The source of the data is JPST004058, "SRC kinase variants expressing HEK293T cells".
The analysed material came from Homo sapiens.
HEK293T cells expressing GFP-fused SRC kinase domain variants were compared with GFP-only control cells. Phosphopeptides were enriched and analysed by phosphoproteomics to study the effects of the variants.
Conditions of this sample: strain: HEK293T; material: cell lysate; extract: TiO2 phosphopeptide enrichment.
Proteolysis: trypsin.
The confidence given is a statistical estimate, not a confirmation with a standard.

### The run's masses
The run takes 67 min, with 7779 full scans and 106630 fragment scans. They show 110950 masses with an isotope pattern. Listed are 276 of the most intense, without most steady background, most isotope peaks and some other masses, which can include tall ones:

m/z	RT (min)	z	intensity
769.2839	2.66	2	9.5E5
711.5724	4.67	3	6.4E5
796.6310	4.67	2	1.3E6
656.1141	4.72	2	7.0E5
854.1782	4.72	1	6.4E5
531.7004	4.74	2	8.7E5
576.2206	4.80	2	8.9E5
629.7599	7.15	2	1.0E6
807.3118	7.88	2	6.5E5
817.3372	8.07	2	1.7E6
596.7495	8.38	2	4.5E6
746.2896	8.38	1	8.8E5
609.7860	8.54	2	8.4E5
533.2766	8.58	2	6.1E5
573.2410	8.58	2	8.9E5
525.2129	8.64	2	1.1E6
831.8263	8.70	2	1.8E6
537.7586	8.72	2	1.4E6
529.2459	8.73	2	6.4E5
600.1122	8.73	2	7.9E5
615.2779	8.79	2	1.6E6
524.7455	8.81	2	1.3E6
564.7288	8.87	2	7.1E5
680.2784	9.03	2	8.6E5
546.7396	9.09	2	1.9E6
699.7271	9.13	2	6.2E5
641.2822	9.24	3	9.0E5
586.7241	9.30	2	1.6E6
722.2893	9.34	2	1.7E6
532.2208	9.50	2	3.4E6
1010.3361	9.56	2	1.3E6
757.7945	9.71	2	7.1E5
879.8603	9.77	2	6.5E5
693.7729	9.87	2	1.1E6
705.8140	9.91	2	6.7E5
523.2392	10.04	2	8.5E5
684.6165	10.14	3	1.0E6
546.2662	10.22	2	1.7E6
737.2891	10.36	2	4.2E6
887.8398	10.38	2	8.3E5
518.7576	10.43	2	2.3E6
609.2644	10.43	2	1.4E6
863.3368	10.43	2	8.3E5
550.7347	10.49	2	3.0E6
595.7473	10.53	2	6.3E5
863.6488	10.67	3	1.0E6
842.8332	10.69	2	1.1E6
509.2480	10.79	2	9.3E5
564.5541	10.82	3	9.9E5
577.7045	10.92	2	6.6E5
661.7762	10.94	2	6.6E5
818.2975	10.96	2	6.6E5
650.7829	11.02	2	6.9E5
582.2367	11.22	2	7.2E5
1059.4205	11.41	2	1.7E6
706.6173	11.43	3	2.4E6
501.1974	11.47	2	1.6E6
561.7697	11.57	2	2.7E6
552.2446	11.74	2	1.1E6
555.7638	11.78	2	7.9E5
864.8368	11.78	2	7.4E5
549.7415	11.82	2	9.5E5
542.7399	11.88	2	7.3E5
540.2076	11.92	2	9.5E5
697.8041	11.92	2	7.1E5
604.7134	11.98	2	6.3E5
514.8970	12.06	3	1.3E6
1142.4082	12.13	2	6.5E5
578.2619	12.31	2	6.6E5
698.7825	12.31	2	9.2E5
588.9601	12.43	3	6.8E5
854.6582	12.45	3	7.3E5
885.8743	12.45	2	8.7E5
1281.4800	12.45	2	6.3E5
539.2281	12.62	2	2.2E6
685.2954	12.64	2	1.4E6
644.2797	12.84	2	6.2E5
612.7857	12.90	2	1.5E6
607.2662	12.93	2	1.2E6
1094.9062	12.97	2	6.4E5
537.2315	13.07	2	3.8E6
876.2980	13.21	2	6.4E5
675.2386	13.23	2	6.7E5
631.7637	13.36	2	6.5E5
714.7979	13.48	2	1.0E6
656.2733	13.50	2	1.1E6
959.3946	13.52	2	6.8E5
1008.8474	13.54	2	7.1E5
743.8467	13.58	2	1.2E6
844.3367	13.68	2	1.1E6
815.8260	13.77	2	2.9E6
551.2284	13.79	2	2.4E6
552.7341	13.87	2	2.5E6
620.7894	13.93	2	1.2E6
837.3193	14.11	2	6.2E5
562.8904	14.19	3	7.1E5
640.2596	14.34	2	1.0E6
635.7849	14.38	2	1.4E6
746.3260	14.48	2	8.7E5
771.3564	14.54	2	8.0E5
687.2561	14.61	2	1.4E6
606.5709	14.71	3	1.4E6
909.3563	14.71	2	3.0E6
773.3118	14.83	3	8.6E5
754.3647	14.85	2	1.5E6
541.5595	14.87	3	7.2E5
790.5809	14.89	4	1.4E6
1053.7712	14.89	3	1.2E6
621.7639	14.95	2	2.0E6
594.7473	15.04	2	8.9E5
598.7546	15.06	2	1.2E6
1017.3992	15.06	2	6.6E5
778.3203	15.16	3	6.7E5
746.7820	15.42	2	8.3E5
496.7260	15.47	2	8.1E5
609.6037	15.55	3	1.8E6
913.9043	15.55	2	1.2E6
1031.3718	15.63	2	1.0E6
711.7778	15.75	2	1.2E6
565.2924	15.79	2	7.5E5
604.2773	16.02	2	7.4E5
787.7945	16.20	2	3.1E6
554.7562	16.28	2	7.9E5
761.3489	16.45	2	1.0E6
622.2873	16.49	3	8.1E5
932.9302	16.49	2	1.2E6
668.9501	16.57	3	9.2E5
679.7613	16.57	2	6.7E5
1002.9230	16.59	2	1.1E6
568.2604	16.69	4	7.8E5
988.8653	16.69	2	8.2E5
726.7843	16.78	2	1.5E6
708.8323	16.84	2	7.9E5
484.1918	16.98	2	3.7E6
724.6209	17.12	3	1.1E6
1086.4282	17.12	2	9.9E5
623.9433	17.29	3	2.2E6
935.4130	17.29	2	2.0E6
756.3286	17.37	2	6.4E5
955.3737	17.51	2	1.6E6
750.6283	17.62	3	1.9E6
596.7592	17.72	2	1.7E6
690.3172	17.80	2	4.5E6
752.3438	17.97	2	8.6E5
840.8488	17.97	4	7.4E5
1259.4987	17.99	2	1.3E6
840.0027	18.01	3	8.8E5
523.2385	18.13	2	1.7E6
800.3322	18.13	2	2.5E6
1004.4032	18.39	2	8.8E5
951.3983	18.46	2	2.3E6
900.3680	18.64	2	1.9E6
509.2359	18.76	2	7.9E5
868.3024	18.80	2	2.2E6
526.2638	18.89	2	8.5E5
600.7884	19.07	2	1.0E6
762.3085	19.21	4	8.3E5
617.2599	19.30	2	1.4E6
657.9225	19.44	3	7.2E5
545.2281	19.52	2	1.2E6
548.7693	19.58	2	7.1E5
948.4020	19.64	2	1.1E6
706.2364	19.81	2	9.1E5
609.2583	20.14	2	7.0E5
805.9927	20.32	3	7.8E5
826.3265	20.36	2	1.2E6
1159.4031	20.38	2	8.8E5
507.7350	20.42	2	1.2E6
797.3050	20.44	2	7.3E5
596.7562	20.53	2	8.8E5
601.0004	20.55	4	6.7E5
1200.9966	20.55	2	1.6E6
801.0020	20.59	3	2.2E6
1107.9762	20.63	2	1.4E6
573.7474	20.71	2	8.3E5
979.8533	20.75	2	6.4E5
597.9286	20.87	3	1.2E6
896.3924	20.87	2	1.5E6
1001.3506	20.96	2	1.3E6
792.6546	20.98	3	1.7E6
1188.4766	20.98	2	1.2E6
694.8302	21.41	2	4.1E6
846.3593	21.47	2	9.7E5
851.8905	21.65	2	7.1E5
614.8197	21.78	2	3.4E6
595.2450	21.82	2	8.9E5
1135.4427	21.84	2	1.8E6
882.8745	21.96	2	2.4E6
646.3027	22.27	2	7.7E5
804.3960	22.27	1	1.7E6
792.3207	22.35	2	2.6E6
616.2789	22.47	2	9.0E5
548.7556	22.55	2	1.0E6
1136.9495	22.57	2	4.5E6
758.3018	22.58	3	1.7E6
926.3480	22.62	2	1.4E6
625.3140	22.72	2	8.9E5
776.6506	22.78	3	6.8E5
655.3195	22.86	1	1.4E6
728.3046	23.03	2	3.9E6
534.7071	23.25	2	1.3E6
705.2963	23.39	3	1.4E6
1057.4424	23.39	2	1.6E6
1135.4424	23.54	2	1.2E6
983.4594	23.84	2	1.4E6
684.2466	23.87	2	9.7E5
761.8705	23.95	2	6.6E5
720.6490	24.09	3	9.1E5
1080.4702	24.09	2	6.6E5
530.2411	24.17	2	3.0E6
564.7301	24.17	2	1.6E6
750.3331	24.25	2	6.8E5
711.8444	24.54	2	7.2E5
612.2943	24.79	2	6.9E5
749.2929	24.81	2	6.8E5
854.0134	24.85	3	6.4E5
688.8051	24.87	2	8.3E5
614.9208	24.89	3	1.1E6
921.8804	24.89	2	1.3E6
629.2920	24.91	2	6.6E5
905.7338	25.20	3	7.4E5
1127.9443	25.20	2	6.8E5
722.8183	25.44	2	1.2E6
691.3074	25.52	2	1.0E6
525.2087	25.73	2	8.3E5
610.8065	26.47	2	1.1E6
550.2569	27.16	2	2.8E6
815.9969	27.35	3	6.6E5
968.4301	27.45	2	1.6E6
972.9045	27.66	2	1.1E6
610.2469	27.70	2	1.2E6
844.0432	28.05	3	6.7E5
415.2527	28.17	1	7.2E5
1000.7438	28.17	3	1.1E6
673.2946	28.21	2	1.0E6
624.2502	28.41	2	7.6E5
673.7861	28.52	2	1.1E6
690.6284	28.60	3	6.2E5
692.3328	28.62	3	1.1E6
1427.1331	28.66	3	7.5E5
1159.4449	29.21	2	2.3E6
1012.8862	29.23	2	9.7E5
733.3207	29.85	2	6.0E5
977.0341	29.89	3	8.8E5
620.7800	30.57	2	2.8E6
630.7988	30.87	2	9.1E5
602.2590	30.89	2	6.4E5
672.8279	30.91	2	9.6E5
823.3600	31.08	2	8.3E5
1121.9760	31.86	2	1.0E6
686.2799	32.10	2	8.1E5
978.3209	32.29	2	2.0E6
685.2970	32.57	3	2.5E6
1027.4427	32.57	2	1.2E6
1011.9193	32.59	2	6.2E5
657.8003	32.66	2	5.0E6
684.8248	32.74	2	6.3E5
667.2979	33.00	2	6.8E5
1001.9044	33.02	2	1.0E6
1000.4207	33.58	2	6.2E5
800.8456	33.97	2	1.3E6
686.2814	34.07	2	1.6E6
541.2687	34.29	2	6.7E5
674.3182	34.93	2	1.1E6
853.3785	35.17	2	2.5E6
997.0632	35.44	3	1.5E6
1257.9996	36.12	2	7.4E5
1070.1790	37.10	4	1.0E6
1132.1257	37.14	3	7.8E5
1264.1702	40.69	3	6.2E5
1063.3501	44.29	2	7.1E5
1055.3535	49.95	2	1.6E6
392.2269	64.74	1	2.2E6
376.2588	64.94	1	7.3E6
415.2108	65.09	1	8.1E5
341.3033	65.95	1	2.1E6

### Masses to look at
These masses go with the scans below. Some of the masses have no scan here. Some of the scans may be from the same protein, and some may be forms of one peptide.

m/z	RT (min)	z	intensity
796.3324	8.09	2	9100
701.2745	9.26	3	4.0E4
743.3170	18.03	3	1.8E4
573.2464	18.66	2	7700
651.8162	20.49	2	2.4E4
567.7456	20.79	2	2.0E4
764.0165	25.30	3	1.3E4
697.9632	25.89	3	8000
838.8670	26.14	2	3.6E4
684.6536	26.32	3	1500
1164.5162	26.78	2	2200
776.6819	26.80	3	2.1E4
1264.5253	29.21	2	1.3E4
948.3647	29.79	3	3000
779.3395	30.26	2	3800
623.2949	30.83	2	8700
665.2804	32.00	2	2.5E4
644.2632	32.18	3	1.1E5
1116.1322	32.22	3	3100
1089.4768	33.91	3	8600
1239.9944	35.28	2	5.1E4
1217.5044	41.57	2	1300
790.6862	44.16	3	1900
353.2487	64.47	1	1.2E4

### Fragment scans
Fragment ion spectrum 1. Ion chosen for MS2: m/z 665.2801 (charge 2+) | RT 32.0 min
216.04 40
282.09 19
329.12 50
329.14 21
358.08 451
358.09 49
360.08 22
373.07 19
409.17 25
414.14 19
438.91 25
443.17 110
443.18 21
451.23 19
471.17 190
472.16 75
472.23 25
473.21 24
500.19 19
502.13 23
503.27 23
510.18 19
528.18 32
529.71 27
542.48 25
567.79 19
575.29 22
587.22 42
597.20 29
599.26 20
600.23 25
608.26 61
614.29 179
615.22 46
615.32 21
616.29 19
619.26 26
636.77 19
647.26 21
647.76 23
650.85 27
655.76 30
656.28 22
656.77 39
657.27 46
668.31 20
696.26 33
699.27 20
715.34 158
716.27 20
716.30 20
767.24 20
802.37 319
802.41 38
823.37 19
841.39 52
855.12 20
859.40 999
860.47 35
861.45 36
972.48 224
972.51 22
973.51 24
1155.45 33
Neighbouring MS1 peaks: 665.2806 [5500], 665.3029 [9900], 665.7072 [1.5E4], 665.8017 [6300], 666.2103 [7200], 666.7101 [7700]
Marked peaks: imm(Y(ph)) (216.04), b3 (358.08), a4 (443.17), y3 (451.23), b4 (471.17), a5 (500.19), b5-H2O (510.18), b5 (528.18), a6 (587.22), b6-H2O (597.20), y9-H2O++ (599.26), y9++ (608.26), y4 (614.29), b6 (615.22), p-H3PO4++ (616.29), y10++ (636.77), p-H2O++ (656.28), p-NH3++ (656.77), p-NH3++ isotope (657.27), y5 (715.34), b7 (716.27), y6 (802.37), y7-H2O (841.39), y7 (859.40), y8 (972.48), b10 (1155.45)
Assignment: GGY(+79.97)IGSTYFER, probability 99%

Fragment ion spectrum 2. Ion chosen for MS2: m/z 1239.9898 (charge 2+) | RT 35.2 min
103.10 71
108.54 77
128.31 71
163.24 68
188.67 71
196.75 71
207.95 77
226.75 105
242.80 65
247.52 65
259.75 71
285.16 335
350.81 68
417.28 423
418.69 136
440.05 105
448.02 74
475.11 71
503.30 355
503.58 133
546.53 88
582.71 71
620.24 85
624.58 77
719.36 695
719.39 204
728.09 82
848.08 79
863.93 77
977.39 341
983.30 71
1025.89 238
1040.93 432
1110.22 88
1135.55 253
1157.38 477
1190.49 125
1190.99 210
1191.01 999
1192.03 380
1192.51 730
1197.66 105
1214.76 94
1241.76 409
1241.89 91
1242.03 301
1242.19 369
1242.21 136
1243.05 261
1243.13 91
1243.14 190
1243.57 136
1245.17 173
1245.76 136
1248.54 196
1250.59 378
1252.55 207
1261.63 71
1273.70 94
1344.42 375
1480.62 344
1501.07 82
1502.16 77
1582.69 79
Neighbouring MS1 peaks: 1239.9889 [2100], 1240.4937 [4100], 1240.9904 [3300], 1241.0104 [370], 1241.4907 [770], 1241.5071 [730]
Marked peaks: y4 (503.30), y6 (719.36), y10 (1135.55), p-H3PO4++ (1191.01), y11 (1250.59), b12 (1344.42), y13 (1480.62)
Assignment: PS(+79.97)VFGNDSDDDDETSVSESLQR, probability 40%; alternatively PSVFGNDS(+79.97)DDDDETSVSESLQR, probability 20%
Localization is not certain.

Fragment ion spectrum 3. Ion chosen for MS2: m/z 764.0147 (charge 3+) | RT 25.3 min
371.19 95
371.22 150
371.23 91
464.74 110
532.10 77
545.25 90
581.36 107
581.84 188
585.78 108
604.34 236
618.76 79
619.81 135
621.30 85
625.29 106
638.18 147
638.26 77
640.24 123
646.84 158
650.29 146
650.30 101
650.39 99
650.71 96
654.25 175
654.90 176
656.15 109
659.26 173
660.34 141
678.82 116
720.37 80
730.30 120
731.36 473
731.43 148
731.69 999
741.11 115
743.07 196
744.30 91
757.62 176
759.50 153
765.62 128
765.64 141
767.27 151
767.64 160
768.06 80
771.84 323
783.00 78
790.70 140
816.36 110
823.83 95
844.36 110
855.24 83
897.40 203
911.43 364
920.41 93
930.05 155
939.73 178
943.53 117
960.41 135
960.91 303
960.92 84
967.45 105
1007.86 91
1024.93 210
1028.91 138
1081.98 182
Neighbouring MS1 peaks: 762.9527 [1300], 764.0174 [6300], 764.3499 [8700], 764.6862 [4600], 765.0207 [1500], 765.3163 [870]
Marked peaks: b3 (371.23), b5 (581.36), y10++ (585.78), y5 (604.34), y11++ (650.30), b6-H3PO4 (650.39), p-H3PO4+++ (731.36), p-H3PO4+++ isotope (731.69), y13++ (771.84), y16-H3PO4++ (911.43), y16++ (960.41), y16++ isotope (960.91), y17++ (1024.93)
Assignment: KLEPLS(+79.97)QDEDQHADLTQSR, probability 90%

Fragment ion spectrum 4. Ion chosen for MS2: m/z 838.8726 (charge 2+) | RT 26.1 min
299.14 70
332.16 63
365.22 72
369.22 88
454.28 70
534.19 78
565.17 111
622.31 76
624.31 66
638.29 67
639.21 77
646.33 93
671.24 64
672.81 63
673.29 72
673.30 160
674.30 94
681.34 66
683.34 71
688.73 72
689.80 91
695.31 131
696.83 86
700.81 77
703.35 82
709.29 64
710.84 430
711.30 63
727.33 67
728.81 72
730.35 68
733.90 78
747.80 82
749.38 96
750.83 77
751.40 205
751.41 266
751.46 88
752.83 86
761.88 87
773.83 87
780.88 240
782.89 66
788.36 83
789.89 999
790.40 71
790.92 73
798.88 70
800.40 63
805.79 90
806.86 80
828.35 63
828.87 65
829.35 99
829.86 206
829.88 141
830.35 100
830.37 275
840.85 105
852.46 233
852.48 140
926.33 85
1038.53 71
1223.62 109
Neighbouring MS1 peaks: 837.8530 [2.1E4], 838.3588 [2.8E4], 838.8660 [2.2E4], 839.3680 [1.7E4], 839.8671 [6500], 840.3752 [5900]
Marked peaks: y4 (454.28), b6 (639.21), y12-H3PO4++ (646.33), y12++ (695.31), y13-H3PO4++ (710.84), y13-H2O++ (750.83), y7 (751.41), p-H3PO4++ (789.89), b8-H3PO4 (828.35), p-H2O++ (829.86), p-NH3++ (830.35), p-H2O++ isotope (830.37), y8 (852.46), b8 (926.33), y9 (1038.53)
Assignment: SAES(+79.97)PSWTPAEHVAK, probability 60%; alternatively SAESPS(+79.97)WTPAEHVAK, probability 25%
Localization is not certain.

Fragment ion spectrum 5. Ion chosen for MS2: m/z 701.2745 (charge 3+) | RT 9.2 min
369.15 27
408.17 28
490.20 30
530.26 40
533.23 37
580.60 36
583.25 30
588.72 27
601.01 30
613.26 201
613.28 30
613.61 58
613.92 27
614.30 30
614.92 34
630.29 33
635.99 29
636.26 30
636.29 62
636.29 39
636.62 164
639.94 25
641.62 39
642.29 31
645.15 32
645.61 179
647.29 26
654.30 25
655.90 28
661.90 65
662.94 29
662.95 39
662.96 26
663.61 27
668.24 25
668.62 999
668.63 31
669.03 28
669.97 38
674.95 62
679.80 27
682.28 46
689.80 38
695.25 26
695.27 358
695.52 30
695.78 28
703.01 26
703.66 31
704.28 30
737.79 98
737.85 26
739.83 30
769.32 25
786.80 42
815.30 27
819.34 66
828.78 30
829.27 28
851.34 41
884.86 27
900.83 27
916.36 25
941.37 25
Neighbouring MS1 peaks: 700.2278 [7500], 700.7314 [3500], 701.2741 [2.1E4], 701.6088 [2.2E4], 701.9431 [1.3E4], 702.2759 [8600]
Marked peaks: y4 (530.26), b10-H3PO4++ (583.25), y14+++ (613.26), y5-H3PO4 (613.28), y15+++ (645.61), b11-H3PO4++ (647.29), p-H3PO4+++ (668.62), p-H2O+++ (695.27), b12-H3PO4++ (737.79), y12++ (819.34), b8-H3PO4 (941.37)
Assignment: S(+79.97)PAEC(+57.02)REEHSKT(+79.97)PEER, probability 80%; alternatively S(+79.97)PAEC(+57.02)REEHS(+79.97)KTPEER, probability 10%
Localization is not certain.

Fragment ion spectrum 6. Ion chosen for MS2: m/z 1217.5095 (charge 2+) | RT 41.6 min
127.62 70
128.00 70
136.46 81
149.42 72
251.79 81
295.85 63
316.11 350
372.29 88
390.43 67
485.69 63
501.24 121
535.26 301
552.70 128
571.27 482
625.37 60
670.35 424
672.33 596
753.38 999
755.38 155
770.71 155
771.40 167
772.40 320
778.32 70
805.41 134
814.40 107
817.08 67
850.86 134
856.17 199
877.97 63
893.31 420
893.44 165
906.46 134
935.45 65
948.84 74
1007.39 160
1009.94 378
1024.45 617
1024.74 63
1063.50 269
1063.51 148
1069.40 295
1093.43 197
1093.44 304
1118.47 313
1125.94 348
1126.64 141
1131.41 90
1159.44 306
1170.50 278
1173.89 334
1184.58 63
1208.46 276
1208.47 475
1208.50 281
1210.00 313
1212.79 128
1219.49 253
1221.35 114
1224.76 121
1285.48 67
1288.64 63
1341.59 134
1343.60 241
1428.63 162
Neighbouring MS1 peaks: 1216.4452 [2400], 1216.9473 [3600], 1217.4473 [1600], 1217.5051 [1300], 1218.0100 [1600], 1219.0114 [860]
Marked peaks: y4 (535.26), b6 (571.27), b7 (672.33), b8-H2O (753.38), b8 (771.40), y6 (893.31), b10 (1063.50), y8 (1093.43), y9 (1208.46), p-H2O++ (1208.50), b12 (1341.59), b13 (1428.63)
Assignment: ALAEDATVYEYDSIY(+79.97)DEMQK, probability 90%

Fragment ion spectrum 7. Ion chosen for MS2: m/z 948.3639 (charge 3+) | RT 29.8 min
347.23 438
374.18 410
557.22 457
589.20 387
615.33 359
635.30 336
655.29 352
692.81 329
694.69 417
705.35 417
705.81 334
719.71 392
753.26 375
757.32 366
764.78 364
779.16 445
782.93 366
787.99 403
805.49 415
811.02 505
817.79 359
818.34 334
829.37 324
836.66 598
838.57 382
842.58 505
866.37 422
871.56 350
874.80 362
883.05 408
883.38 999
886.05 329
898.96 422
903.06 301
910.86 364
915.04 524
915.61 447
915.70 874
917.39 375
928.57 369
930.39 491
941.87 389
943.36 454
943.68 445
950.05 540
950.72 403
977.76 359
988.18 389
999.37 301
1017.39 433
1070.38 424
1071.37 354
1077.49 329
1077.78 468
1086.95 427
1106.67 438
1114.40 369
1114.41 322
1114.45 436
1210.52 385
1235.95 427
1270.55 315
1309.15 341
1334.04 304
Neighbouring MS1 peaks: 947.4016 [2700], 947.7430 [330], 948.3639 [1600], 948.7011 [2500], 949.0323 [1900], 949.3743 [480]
Marked peaks: y3 (347.23), b5-NH3 (635.30), y6 (705.35), b13++ (874.80), p-H3PO4+++ (915.70), b8-H3PO4 (1017.39), y9-H2O (1077.49), b9-H3PO4 (1114.45), y10 (1210.52)
Assignment: RKLSS(+79.97)S(+79.97)S(+79.97)EPYEEDEFNDDQSIK, probability 15%; alternatively RKLS(+79.97)SS(+79.97)S(+79.97)EPYEEDEFNDDQSIK, probability 15%; alternatively RKLS(+79.97)S(+79.97)SS(+79.97)EPYEEDEFNDDQSIK, probability 10%; alternatively RKLS(+79.97)S(+79.97)S(+79.97)SEPYEEDEFNDDQSIK, probability 5%
Localization is not certain.

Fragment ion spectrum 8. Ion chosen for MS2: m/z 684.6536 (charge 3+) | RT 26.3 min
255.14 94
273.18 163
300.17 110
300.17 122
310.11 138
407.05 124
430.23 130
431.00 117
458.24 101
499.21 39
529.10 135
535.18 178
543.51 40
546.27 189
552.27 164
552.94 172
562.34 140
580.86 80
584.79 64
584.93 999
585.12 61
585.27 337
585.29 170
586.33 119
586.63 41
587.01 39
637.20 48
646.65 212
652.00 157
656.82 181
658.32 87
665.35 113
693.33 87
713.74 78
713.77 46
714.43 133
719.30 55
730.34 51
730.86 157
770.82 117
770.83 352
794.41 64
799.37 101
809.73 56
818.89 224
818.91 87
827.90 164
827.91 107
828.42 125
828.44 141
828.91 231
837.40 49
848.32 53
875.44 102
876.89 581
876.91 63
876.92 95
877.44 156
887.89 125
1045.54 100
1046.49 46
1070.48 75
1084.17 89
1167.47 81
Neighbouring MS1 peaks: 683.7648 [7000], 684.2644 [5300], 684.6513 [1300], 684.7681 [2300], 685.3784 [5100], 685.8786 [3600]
Marked peaks: b2 (300.17), y4 (458.24), y15+++ (584.93), y5 (586.33), p-H3PO4+++ (652.00), y6 (714.43), y15-H3PO4++ (827.91), y15++ (876.89), y9 (1045.54)
Assignment: WLPVQESS(+79.97)TDDKKPGER, probability 45%; alternatively WLPVQES(+79.97)STDDKKPGER, probability 40%
Localization is not certain.

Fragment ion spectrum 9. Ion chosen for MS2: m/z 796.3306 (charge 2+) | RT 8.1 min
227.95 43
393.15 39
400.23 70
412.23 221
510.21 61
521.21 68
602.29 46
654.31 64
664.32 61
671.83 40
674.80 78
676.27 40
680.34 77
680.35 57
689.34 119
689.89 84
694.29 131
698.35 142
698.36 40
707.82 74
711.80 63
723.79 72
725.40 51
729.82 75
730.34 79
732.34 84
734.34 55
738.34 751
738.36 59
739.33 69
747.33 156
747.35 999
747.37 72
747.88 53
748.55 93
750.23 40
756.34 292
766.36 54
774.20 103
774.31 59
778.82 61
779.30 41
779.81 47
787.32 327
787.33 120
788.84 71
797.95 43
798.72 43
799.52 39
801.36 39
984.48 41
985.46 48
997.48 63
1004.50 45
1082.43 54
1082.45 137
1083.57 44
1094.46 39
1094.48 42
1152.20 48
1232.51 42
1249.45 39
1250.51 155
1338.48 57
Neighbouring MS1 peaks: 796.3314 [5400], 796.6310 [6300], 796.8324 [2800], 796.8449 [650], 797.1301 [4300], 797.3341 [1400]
Marked peaks: y3-H2O (393.15), b4-H3PO4 (412.23), b4 (510.21), b6-H2O (676.27), b6 (694.29), p-H3PO4++ (747.35), p-H2O++ (787.32), y10-H3PO4 (984.48), y10 (1082.45), b10 (1094.46), y11 (1249.45), b12-H3PO4 (1250.51)
Assignment: VRSS(+79.97)PSGNTQSS(+79.97)PK, probability 75%; alternatively VRSS(+79.97)PSGNTQS(+79.97)SPK, probability 10%
Localization is not certain.

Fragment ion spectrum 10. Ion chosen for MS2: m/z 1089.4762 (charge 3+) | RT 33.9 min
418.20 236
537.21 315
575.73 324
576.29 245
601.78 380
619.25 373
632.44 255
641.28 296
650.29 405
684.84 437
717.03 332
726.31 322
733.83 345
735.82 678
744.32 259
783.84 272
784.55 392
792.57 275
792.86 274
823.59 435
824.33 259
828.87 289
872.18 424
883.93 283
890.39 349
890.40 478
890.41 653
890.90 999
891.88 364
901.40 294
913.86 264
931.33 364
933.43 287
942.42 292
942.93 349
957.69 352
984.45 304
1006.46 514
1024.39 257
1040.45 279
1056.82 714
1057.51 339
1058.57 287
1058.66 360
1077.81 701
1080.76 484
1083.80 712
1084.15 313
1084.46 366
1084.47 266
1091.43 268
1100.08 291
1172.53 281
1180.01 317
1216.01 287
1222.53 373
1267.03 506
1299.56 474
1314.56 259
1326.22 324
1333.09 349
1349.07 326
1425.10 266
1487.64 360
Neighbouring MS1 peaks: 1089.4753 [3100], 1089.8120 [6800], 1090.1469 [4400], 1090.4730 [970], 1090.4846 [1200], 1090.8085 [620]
Marked peaks: y3 (418.20), b4 (537.21), b12-H2O++ (641.28), b12++ (650.29), y13-H3PO4++ (684.84), y13++ (733.83), b14-NH3++ (735.82), b14++ (744.32), b15-H2O++ (783.84), b15++ (792.86), b7 (824.33), y16++ (890.39), b17-H2O++ (891.88), y18++ (984.45), b20-H3PO4++ (1040.45), p-H3PO4+++ (1056.82), p-NH3+++ (1083.80), y20++ (1084.47), b22-NH3++ (1180.01), b24-NH3++ (1267.03), b12 (1299.56), b27++ (1425.10), b14 (1487.64)
Assignment: RNS(+79.97)VDTATSSSLSTPSEPLS(+79.97)PTSSLGEERN, probability 15%; alternatively RNS(+79.97)VDTATSSSLSTPSEPLSPTSS(+79.97)LGEERN, probability 15%; alternatively RNS(+79.97)VDTATSSSLSTPSEPLSPTS(+79.97)SLGEERN, probability 15%; alternatively RNSVDT(+79.97)ATSSSLSTPSEPLS(+79.97)PTSSLGEERN, probability 5%
Localization is not certain.

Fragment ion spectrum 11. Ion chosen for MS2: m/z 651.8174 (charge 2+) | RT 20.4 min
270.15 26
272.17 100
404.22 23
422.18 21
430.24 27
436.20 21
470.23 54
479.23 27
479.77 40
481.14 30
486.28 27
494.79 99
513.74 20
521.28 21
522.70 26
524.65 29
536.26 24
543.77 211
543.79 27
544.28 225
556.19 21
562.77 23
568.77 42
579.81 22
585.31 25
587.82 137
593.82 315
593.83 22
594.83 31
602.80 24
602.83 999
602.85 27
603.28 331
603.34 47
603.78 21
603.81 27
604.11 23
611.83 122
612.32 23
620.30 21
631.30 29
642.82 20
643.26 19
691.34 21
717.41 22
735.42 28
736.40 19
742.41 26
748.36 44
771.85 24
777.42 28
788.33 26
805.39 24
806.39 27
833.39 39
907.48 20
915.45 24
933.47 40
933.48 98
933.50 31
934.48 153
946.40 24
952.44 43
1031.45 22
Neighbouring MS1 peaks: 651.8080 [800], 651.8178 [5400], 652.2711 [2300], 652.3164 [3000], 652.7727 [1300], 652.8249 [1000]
Marked peaks: y2 (272.17), b4 (470.23), y9-H3PO4++ (494.79), y9++ (543.77), y9++ isotope (544.28), p-H3PO4++ (602.83), y7-H3PO4 (735.42), b7 (777.42), y7 (833.39), b9-H3PO4 (933.48), b9 (1031.45)
Assignment: SEPRPPISS(+79.97)PR, probability 75%; alternatively SEPRPPIS(+79.97)SPR, probability 15%
Localization is not certain.

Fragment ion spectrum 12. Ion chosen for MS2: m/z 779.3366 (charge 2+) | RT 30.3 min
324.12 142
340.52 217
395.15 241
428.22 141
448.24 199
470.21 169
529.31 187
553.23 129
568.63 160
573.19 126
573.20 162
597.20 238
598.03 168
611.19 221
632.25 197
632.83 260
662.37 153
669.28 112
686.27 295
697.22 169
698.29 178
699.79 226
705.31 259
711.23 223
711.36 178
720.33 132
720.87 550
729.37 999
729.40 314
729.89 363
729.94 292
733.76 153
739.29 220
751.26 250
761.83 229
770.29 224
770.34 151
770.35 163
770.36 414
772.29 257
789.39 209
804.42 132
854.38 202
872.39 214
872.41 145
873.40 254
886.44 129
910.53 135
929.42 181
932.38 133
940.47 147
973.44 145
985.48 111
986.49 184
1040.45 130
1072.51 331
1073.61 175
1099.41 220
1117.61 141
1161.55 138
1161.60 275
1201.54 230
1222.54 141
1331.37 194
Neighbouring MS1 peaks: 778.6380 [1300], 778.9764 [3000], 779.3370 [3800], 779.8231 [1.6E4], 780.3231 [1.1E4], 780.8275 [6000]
Marked peaks: b4 (573.19), b5 (686.27), p-H2O++ (770.34), y7-H2O (854.38), y7 (872.39), b7-H2O (932.38), y8 (985.48), y9 (1072.51), y10 (1201.54)
Assignment: LY(+79.97)ESLTYSQMSR, probability 90%

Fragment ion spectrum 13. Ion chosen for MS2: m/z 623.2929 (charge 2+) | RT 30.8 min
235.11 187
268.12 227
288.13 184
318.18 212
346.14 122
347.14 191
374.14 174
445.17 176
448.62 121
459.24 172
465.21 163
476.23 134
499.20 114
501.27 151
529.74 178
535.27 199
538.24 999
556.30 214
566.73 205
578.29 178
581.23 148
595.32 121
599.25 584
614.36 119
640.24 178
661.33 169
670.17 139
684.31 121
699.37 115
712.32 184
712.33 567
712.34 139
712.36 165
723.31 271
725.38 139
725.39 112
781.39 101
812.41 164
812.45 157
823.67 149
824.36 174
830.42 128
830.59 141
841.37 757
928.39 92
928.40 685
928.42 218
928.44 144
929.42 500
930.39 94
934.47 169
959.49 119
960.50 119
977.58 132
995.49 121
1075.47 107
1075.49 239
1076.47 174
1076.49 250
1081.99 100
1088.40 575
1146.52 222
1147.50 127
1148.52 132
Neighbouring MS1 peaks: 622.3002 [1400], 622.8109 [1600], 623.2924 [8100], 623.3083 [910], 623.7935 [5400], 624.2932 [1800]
Marked peaks: b3 (318.18), y5-H3PO4 (501.27), y9++ (538.24), y5-H2O (581.23), y5 (599.25), y6-H3PO4 (614.36), y6 (712.33), y7-NH3 (824.36), y8-H3PO4 (830.42), y7 (841.37), y8 (928.40), y9 (1075.47), y10 (1146.52)
Assignment: VAFSEITSPS(+79.97)K, probability 50%; alternatively VAFSEITS(+79.97)PSK, probability 40%; alternatively VAFSEIT(+79.97)SPSK, probability 5%
Localization is not certain.

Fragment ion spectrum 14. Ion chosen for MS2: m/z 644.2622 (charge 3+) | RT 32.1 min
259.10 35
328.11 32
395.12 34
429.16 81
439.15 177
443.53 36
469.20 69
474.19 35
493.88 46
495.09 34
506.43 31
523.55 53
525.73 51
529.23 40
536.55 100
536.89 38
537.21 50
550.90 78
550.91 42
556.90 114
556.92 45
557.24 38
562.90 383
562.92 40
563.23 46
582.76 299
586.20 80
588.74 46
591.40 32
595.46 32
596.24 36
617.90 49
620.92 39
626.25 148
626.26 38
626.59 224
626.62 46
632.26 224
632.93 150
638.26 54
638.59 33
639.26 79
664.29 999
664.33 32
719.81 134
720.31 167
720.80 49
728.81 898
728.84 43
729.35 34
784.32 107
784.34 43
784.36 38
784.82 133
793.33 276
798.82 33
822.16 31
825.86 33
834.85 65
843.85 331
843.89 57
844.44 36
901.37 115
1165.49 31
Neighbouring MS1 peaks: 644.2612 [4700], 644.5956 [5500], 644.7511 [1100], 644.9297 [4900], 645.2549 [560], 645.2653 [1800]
Marked peaks: b3-H2O (328.11), y6++ (469.20), y7++ (525.73), y11+++ (529.23), y12+++ (562.90), y8++ (582.76), b5-H2O (586.20), p-H2O+++ (638.26), p-NH3+++ (638.59), y9++ (664.29), y10-H2O++ (719.81), y10-H2O++ isotope (720.31), y10++ (728.81), y11-H2O++ (784.32), y11-NH3++ (784.82), y11++ (793.33), y12-H2O++ (834.85), y12++ (843.85), y13++ (901.37)
Assignment: EDTEEYNLRDY(+79.97)FEK, probability 98%

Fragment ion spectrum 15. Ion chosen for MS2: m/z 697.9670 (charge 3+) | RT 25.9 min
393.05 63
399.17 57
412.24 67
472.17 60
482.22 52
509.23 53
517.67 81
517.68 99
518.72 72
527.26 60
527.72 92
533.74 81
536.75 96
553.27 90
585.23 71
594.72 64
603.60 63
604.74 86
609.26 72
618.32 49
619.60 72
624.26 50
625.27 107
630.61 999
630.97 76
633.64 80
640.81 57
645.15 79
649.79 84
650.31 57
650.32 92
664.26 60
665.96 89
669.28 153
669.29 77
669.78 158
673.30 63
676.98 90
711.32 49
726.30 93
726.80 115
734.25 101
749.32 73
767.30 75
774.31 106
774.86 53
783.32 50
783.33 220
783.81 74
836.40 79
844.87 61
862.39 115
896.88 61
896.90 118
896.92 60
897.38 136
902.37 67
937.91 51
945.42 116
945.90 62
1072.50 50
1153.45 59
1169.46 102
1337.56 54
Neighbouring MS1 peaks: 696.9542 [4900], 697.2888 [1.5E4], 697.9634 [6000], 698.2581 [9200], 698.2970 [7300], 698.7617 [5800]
Marked peaks: b5-H2O (509.23), y8-H2O++ (518.72), b5 (527.26), y8++ (527.72), int. PNLNN (553.27), y9++ (585.23), b6-NH3 (624.26), y16+++ (630.61), y11++ (669.28), y11++ isotope (669.78), y5 (673.30), y12++ (726.30), y12++ isotope (726.80), y13-H2O++ (774.31), y13++ (783.33), y15++ (896.88), y16++ (945.42), y9 (1169.46), y11 (1337.56)
Assignment: SDPNLNNPADEDHAY(+79.97)ALR, probability 90%

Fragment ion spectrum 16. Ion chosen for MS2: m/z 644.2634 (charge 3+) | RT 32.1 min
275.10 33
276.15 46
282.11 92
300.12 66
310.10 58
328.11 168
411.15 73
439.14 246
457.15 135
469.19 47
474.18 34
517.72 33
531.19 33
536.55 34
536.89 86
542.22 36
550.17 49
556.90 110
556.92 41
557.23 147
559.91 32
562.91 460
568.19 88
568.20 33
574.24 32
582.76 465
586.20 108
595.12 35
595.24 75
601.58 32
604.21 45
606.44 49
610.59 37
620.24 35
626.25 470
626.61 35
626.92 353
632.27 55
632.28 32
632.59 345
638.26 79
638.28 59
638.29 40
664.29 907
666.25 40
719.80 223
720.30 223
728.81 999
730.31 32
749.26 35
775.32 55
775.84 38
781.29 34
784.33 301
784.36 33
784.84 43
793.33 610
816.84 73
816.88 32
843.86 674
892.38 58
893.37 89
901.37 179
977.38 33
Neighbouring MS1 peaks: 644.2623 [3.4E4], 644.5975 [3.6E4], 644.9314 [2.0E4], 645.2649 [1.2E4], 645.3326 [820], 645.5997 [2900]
The same precursor as scan 14 and at about the same time. Recurring here: that scan's y6++, y8++, y9++, y10++, y11++, y12++, y12+++ and y13++.
Marked peaks: y2 (276.15), b3-H2O (328.11), b4-H2O (457.15), y6++ (469.19), y12+++ (562.91), y8-NH3++ (574.24), y8++ (582.76), b5-H2O (586.20), b5 (604.21), p-H2O+++ (638.26), y9++ (664.29), y4 (666.25), y10-H2O++ (719.80), y10-NH3++ (720.30), y10++ (728.81), b6-H2O (749.26), y5 (781.29), y11-H2O++ (784.33), y11++ (793.33), y12++ (843.86), y13-H2O++ (892.38), y13++ (901.37), b8-NH3 (977.38)
Assignment: EDTEEYNLRDY(+79.97)FEK, probability 99%

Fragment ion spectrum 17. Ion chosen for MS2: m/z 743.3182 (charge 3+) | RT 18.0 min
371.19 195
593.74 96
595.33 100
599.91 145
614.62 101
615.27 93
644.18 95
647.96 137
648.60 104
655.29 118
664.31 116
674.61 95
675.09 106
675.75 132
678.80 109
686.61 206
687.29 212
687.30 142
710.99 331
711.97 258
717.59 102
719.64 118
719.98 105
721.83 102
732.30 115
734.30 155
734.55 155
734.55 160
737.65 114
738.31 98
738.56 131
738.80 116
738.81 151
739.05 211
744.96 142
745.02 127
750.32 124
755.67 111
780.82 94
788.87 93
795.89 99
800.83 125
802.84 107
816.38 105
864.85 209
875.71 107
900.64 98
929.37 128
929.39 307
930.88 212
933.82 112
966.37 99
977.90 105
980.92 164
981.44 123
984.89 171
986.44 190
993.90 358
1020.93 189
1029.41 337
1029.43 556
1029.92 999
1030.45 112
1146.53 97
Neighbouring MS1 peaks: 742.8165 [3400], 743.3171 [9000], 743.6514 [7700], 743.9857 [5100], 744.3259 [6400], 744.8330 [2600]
Marked peaks: b4 (371.19), b6 (615.27), y19+++ (686.61), y20+++ (719.64), p-NH3+++ (737.65), y14++ (750.32), y16++ (864.85), y17++ (929.37), y18-H2O++ (984.89), b10 (986.44), y18++ (993.90), y19++ (1029.43), y19++ isotope (1029.92)
Assignment: AVAEEDNGSIGEETDSS(+79.97)PGRK, probability 60%; alternatively AVAEEDNGSIGEETDS(+79.97)SPGRK, probability 15%; alternatively AVAEEDNGSIGEET(+79.97)DSSPGRK, probability 10%
Localization is not certain.

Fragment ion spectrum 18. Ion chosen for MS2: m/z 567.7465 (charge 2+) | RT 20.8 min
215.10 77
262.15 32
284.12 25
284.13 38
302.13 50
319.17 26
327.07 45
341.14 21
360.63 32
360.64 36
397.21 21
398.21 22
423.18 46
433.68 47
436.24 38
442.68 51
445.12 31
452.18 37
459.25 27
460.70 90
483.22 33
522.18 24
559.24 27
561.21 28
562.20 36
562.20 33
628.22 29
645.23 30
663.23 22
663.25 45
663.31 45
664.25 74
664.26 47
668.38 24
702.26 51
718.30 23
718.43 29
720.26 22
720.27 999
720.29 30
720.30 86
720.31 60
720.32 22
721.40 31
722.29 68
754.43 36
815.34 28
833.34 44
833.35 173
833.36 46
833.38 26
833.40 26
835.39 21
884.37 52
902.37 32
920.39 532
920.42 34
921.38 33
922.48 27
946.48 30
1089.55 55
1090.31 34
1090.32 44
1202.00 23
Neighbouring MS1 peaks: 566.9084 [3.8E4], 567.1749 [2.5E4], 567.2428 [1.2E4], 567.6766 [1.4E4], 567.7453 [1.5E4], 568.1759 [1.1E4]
Marked peaks: b2 (215.10), y2 (262.15), b3-H2O (284.12), b3 (302.13), y6++ (360.64), b4-H2O (397.21), y8-NH3++ (452.18), y8++ (460.70), p-NH3++ (559.24), y4 (562.20), y5 (663.25), y6-H2O (702.26), y6 (720.27), y7-H2O (815.34), y7 (833.35), y8-H2O (902.37), y8 (920.39)
Assignment: DVSLGTY(+79.97)GSR, probability 99%

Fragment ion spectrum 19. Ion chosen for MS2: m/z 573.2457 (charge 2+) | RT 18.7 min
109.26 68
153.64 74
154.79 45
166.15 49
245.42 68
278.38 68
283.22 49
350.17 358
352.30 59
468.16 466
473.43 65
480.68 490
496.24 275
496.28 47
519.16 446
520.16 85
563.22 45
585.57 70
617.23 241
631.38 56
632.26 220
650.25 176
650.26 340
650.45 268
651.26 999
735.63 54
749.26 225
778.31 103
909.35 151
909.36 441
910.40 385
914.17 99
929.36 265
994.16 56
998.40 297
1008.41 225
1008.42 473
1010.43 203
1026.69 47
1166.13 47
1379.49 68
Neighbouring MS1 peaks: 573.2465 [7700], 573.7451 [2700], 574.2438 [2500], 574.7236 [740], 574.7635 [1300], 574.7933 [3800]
Marked peaks: b4 (496.24), y4 (650.25), y5 (778.31), y6 (909.36), y7 (1008.42)
Assignment: HVMQPY(+79.97)YK, probability 55%; alternatively HVMQPYY(+79.97)K, probability 45%
Localization is not certain.

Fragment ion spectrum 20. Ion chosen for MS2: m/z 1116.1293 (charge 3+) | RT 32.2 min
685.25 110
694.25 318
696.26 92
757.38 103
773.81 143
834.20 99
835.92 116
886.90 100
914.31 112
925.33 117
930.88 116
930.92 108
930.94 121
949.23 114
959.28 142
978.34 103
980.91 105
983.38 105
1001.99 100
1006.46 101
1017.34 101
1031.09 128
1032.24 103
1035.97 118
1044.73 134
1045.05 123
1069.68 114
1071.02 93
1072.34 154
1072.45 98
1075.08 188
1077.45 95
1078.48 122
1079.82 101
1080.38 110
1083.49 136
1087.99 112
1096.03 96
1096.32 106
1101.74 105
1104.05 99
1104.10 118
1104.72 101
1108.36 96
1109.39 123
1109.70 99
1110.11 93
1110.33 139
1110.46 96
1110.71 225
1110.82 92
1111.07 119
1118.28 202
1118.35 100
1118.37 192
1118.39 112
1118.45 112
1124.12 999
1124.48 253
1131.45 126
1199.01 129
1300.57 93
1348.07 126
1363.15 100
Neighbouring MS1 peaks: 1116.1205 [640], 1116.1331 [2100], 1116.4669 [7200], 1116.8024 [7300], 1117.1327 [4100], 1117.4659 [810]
Marked peaks: no ion series assigned
Assignment: no peptide assigned

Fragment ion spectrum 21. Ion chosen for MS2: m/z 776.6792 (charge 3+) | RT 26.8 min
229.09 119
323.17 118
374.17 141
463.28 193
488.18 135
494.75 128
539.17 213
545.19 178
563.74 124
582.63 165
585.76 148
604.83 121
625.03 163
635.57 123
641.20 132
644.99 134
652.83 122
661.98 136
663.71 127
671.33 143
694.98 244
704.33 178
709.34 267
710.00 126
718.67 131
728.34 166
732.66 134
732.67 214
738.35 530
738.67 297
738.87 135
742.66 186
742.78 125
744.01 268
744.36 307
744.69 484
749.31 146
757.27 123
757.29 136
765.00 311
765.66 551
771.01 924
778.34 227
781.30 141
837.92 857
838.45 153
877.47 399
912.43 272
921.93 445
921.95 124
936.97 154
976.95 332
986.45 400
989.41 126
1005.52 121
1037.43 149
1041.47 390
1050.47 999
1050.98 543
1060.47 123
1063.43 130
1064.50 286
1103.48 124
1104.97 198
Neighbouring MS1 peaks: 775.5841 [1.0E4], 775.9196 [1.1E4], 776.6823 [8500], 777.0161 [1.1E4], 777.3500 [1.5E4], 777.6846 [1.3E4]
Marked peaks: b2 (229.09), y4 (463.28), y9-NH3++ (494.75), y12++ (652.83), y14++ (738.87), p-H3PO4+++ (744.01), p-NH3+++ (771.01), y16++ (837.92), y8 (877.47), y17-H2O++ (912.43), y18-H3PO4++ (936.97), y18-H2O++ (976.95), y9 (1005.52), y19-H2O++ (1041.47), y19++ (1050.47)
Assignment: NNEES(+79.97)PTATVAEQGEDITSKK, probability 90%

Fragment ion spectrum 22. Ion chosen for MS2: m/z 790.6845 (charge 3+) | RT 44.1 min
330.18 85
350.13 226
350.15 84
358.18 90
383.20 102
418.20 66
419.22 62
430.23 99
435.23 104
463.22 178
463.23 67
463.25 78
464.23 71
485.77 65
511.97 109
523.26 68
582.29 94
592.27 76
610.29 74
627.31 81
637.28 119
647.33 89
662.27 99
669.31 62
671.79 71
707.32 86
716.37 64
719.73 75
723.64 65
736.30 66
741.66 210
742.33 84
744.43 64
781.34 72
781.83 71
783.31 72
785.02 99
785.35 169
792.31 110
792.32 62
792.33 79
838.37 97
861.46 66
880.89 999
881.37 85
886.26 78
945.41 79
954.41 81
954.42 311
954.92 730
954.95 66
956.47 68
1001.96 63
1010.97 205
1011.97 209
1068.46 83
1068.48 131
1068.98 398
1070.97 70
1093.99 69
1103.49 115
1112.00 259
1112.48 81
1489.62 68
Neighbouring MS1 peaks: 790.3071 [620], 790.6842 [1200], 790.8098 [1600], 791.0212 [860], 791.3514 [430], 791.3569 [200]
Marked peaks: b3 (350.13), y8++ (430.23), a4 (435.23), b4 (463.22), a5 (582.29), b5-H2O (592.27), b5 (610.29), y11-H2O++ (671.79), y12-H2O++ (736.30), y7 (744.43), p-NH3+++ (785.02), p-NH3+++ isotope (785.35), y15++ (880.89), y16-H2O++ (945.41), y16++ (954.42), y17-H2O++ (1001.96), y17++ (1010.97), y18++ (1068.48), y19-NH3++ (1103.49), y19++ (1112.00), b19++ (1112.48), y12 (1489.62)
Assignment: FSDLFSLAEEY(+79.97)EDSSTKPPK, probability 90%

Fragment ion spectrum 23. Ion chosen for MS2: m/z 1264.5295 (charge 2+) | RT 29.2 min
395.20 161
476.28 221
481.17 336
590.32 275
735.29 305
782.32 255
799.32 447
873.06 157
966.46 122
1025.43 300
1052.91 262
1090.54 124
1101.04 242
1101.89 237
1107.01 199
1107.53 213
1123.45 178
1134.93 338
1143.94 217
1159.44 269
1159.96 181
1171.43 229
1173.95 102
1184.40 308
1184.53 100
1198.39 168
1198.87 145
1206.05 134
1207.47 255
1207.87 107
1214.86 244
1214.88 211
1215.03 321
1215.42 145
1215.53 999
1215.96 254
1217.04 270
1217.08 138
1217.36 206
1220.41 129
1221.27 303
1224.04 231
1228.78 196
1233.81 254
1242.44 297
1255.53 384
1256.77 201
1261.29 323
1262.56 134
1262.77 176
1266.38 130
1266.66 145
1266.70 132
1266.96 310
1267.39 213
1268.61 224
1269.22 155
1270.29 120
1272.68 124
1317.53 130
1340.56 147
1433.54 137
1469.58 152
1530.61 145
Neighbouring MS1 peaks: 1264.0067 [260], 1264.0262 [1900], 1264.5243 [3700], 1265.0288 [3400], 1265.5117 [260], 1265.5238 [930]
Marked peaks: y5 (590.32), b7 (799.32), y8 (966.46), y19-NH3++ (1134.93), b10-NH3 (1171.43), p-H3PO4++ (1215.03), p-H3PO4++ isotope (1215.53), p-NH3++ (1255.53), b11 (1317.53)
Assignment: KLSSSS(+79.97)EPYEEDEFNDDQSIK as its M+1 isotope, probability 15%; alternatively KLS(+79.97)SSSEPYEEDEFNDDQSIK as its M+1 isotope, probability 10%; alternatively KLSSS(+79.97)SEPYEEDEFNDDQSIK as its M+1 isotope, probability 10%; alternatively KLSS(+79.97)SSEPYEEDEFNDDQSIK as its M+1 isotope, probability 10%
Localization is not certain.

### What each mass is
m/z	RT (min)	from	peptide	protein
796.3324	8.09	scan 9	VRSS(+79.97)PSGNTQSS(+79.97)PK (site uncertain)	BCL9
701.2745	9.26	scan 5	S(+79.97)PAEC(+57.02)REEHSKT(+79.97)PEER (site uncertain)	TNKS1BP1
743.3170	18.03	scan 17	AVAEEDNGSIGEETDSS(+79.97)PGRK (site uncertain)	STIM1
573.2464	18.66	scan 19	HVMQPY(+79.97)YK (site uncertain)	PRKDC
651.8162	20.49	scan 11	SEPRPPISS(+79.97)PR (site uncertain)	RAB11FIP1
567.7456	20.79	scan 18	DVSLGTY(+79.97)GSR	TNKS1BP1
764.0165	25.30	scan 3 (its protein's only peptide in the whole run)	KLEPLS(+79.97)QDEDQHADLTQSR	DHPS (rests on one peptide)
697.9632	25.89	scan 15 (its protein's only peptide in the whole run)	SDPNLNNPADEDHAY(+79.97)ALR	SOBP (rests on one peptide)
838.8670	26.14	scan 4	SAES(+79.97)PSWTPAEHVAK (site uncertain)	ORC1
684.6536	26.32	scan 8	WLPVQESS(+79.97)TDDKKPGER (site uncertain)	SPCS1
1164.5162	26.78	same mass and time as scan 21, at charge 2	NNEES(+79.97)PTATVAEQGEDITSKK	FKBP5
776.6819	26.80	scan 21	NNEES(+79.97)PTATVAEQGEDITSKK	FKBP5
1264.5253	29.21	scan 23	KLSSSS(+79.97)EPYEEDEFNDDQSIK as its M+1 isotope (only a guess)	SMARCAD1, if the peptide is right
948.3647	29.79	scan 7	RKLSS(+79.97)S(+79.97)S(+79.97)EPYEEDEFNDDQSIK (only a guess)	SMARCAD1, if the peptide is right
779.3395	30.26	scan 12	LY(+79.97)ESLTYSQMSR	CHD6
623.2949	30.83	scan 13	VAFSEITSPS(+79.97)K (site uncertain)	ORC1
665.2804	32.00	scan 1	GGY(+79.97)IGSTYFER	UBE2M
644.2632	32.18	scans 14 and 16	EDTEEYNLRDY(+79.97)FEK	HNRNPA3
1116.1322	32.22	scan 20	not assigned	-
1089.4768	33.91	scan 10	RNS(+79.97)VDTATSSSLSTPSEPLS(+79.97)PTSSLGEERN (only a guess)	GYS1, if the peptide is right
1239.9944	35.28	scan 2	PS(+79.97)VFGNDSDDDDETSVSESLQR (only a guess)	NSRP1, if the peptide is right
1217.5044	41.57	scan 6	ALAEDATVYEYDSIY(+79.97)DEMQK	NSRP1
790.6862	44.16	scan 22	FSDLFSLAEEY(+79.97)EDSSTKPPK	INTS3
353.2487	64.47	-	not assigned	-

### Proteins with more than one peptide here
- Scans 4 and 13: 2 peptides of Origin recognition complex subunit 1 (ORC1, Q13415). These scans cover residues 196-210 and 266-276 of its 861 residues.
- Scans 5 and 18: 2 peptides of 182 kDa tankyrase-1-binding protein (TNKS1BP1, Q9C0C2). These scans cover residues 228-243 and 934-943 of its 1729 residues.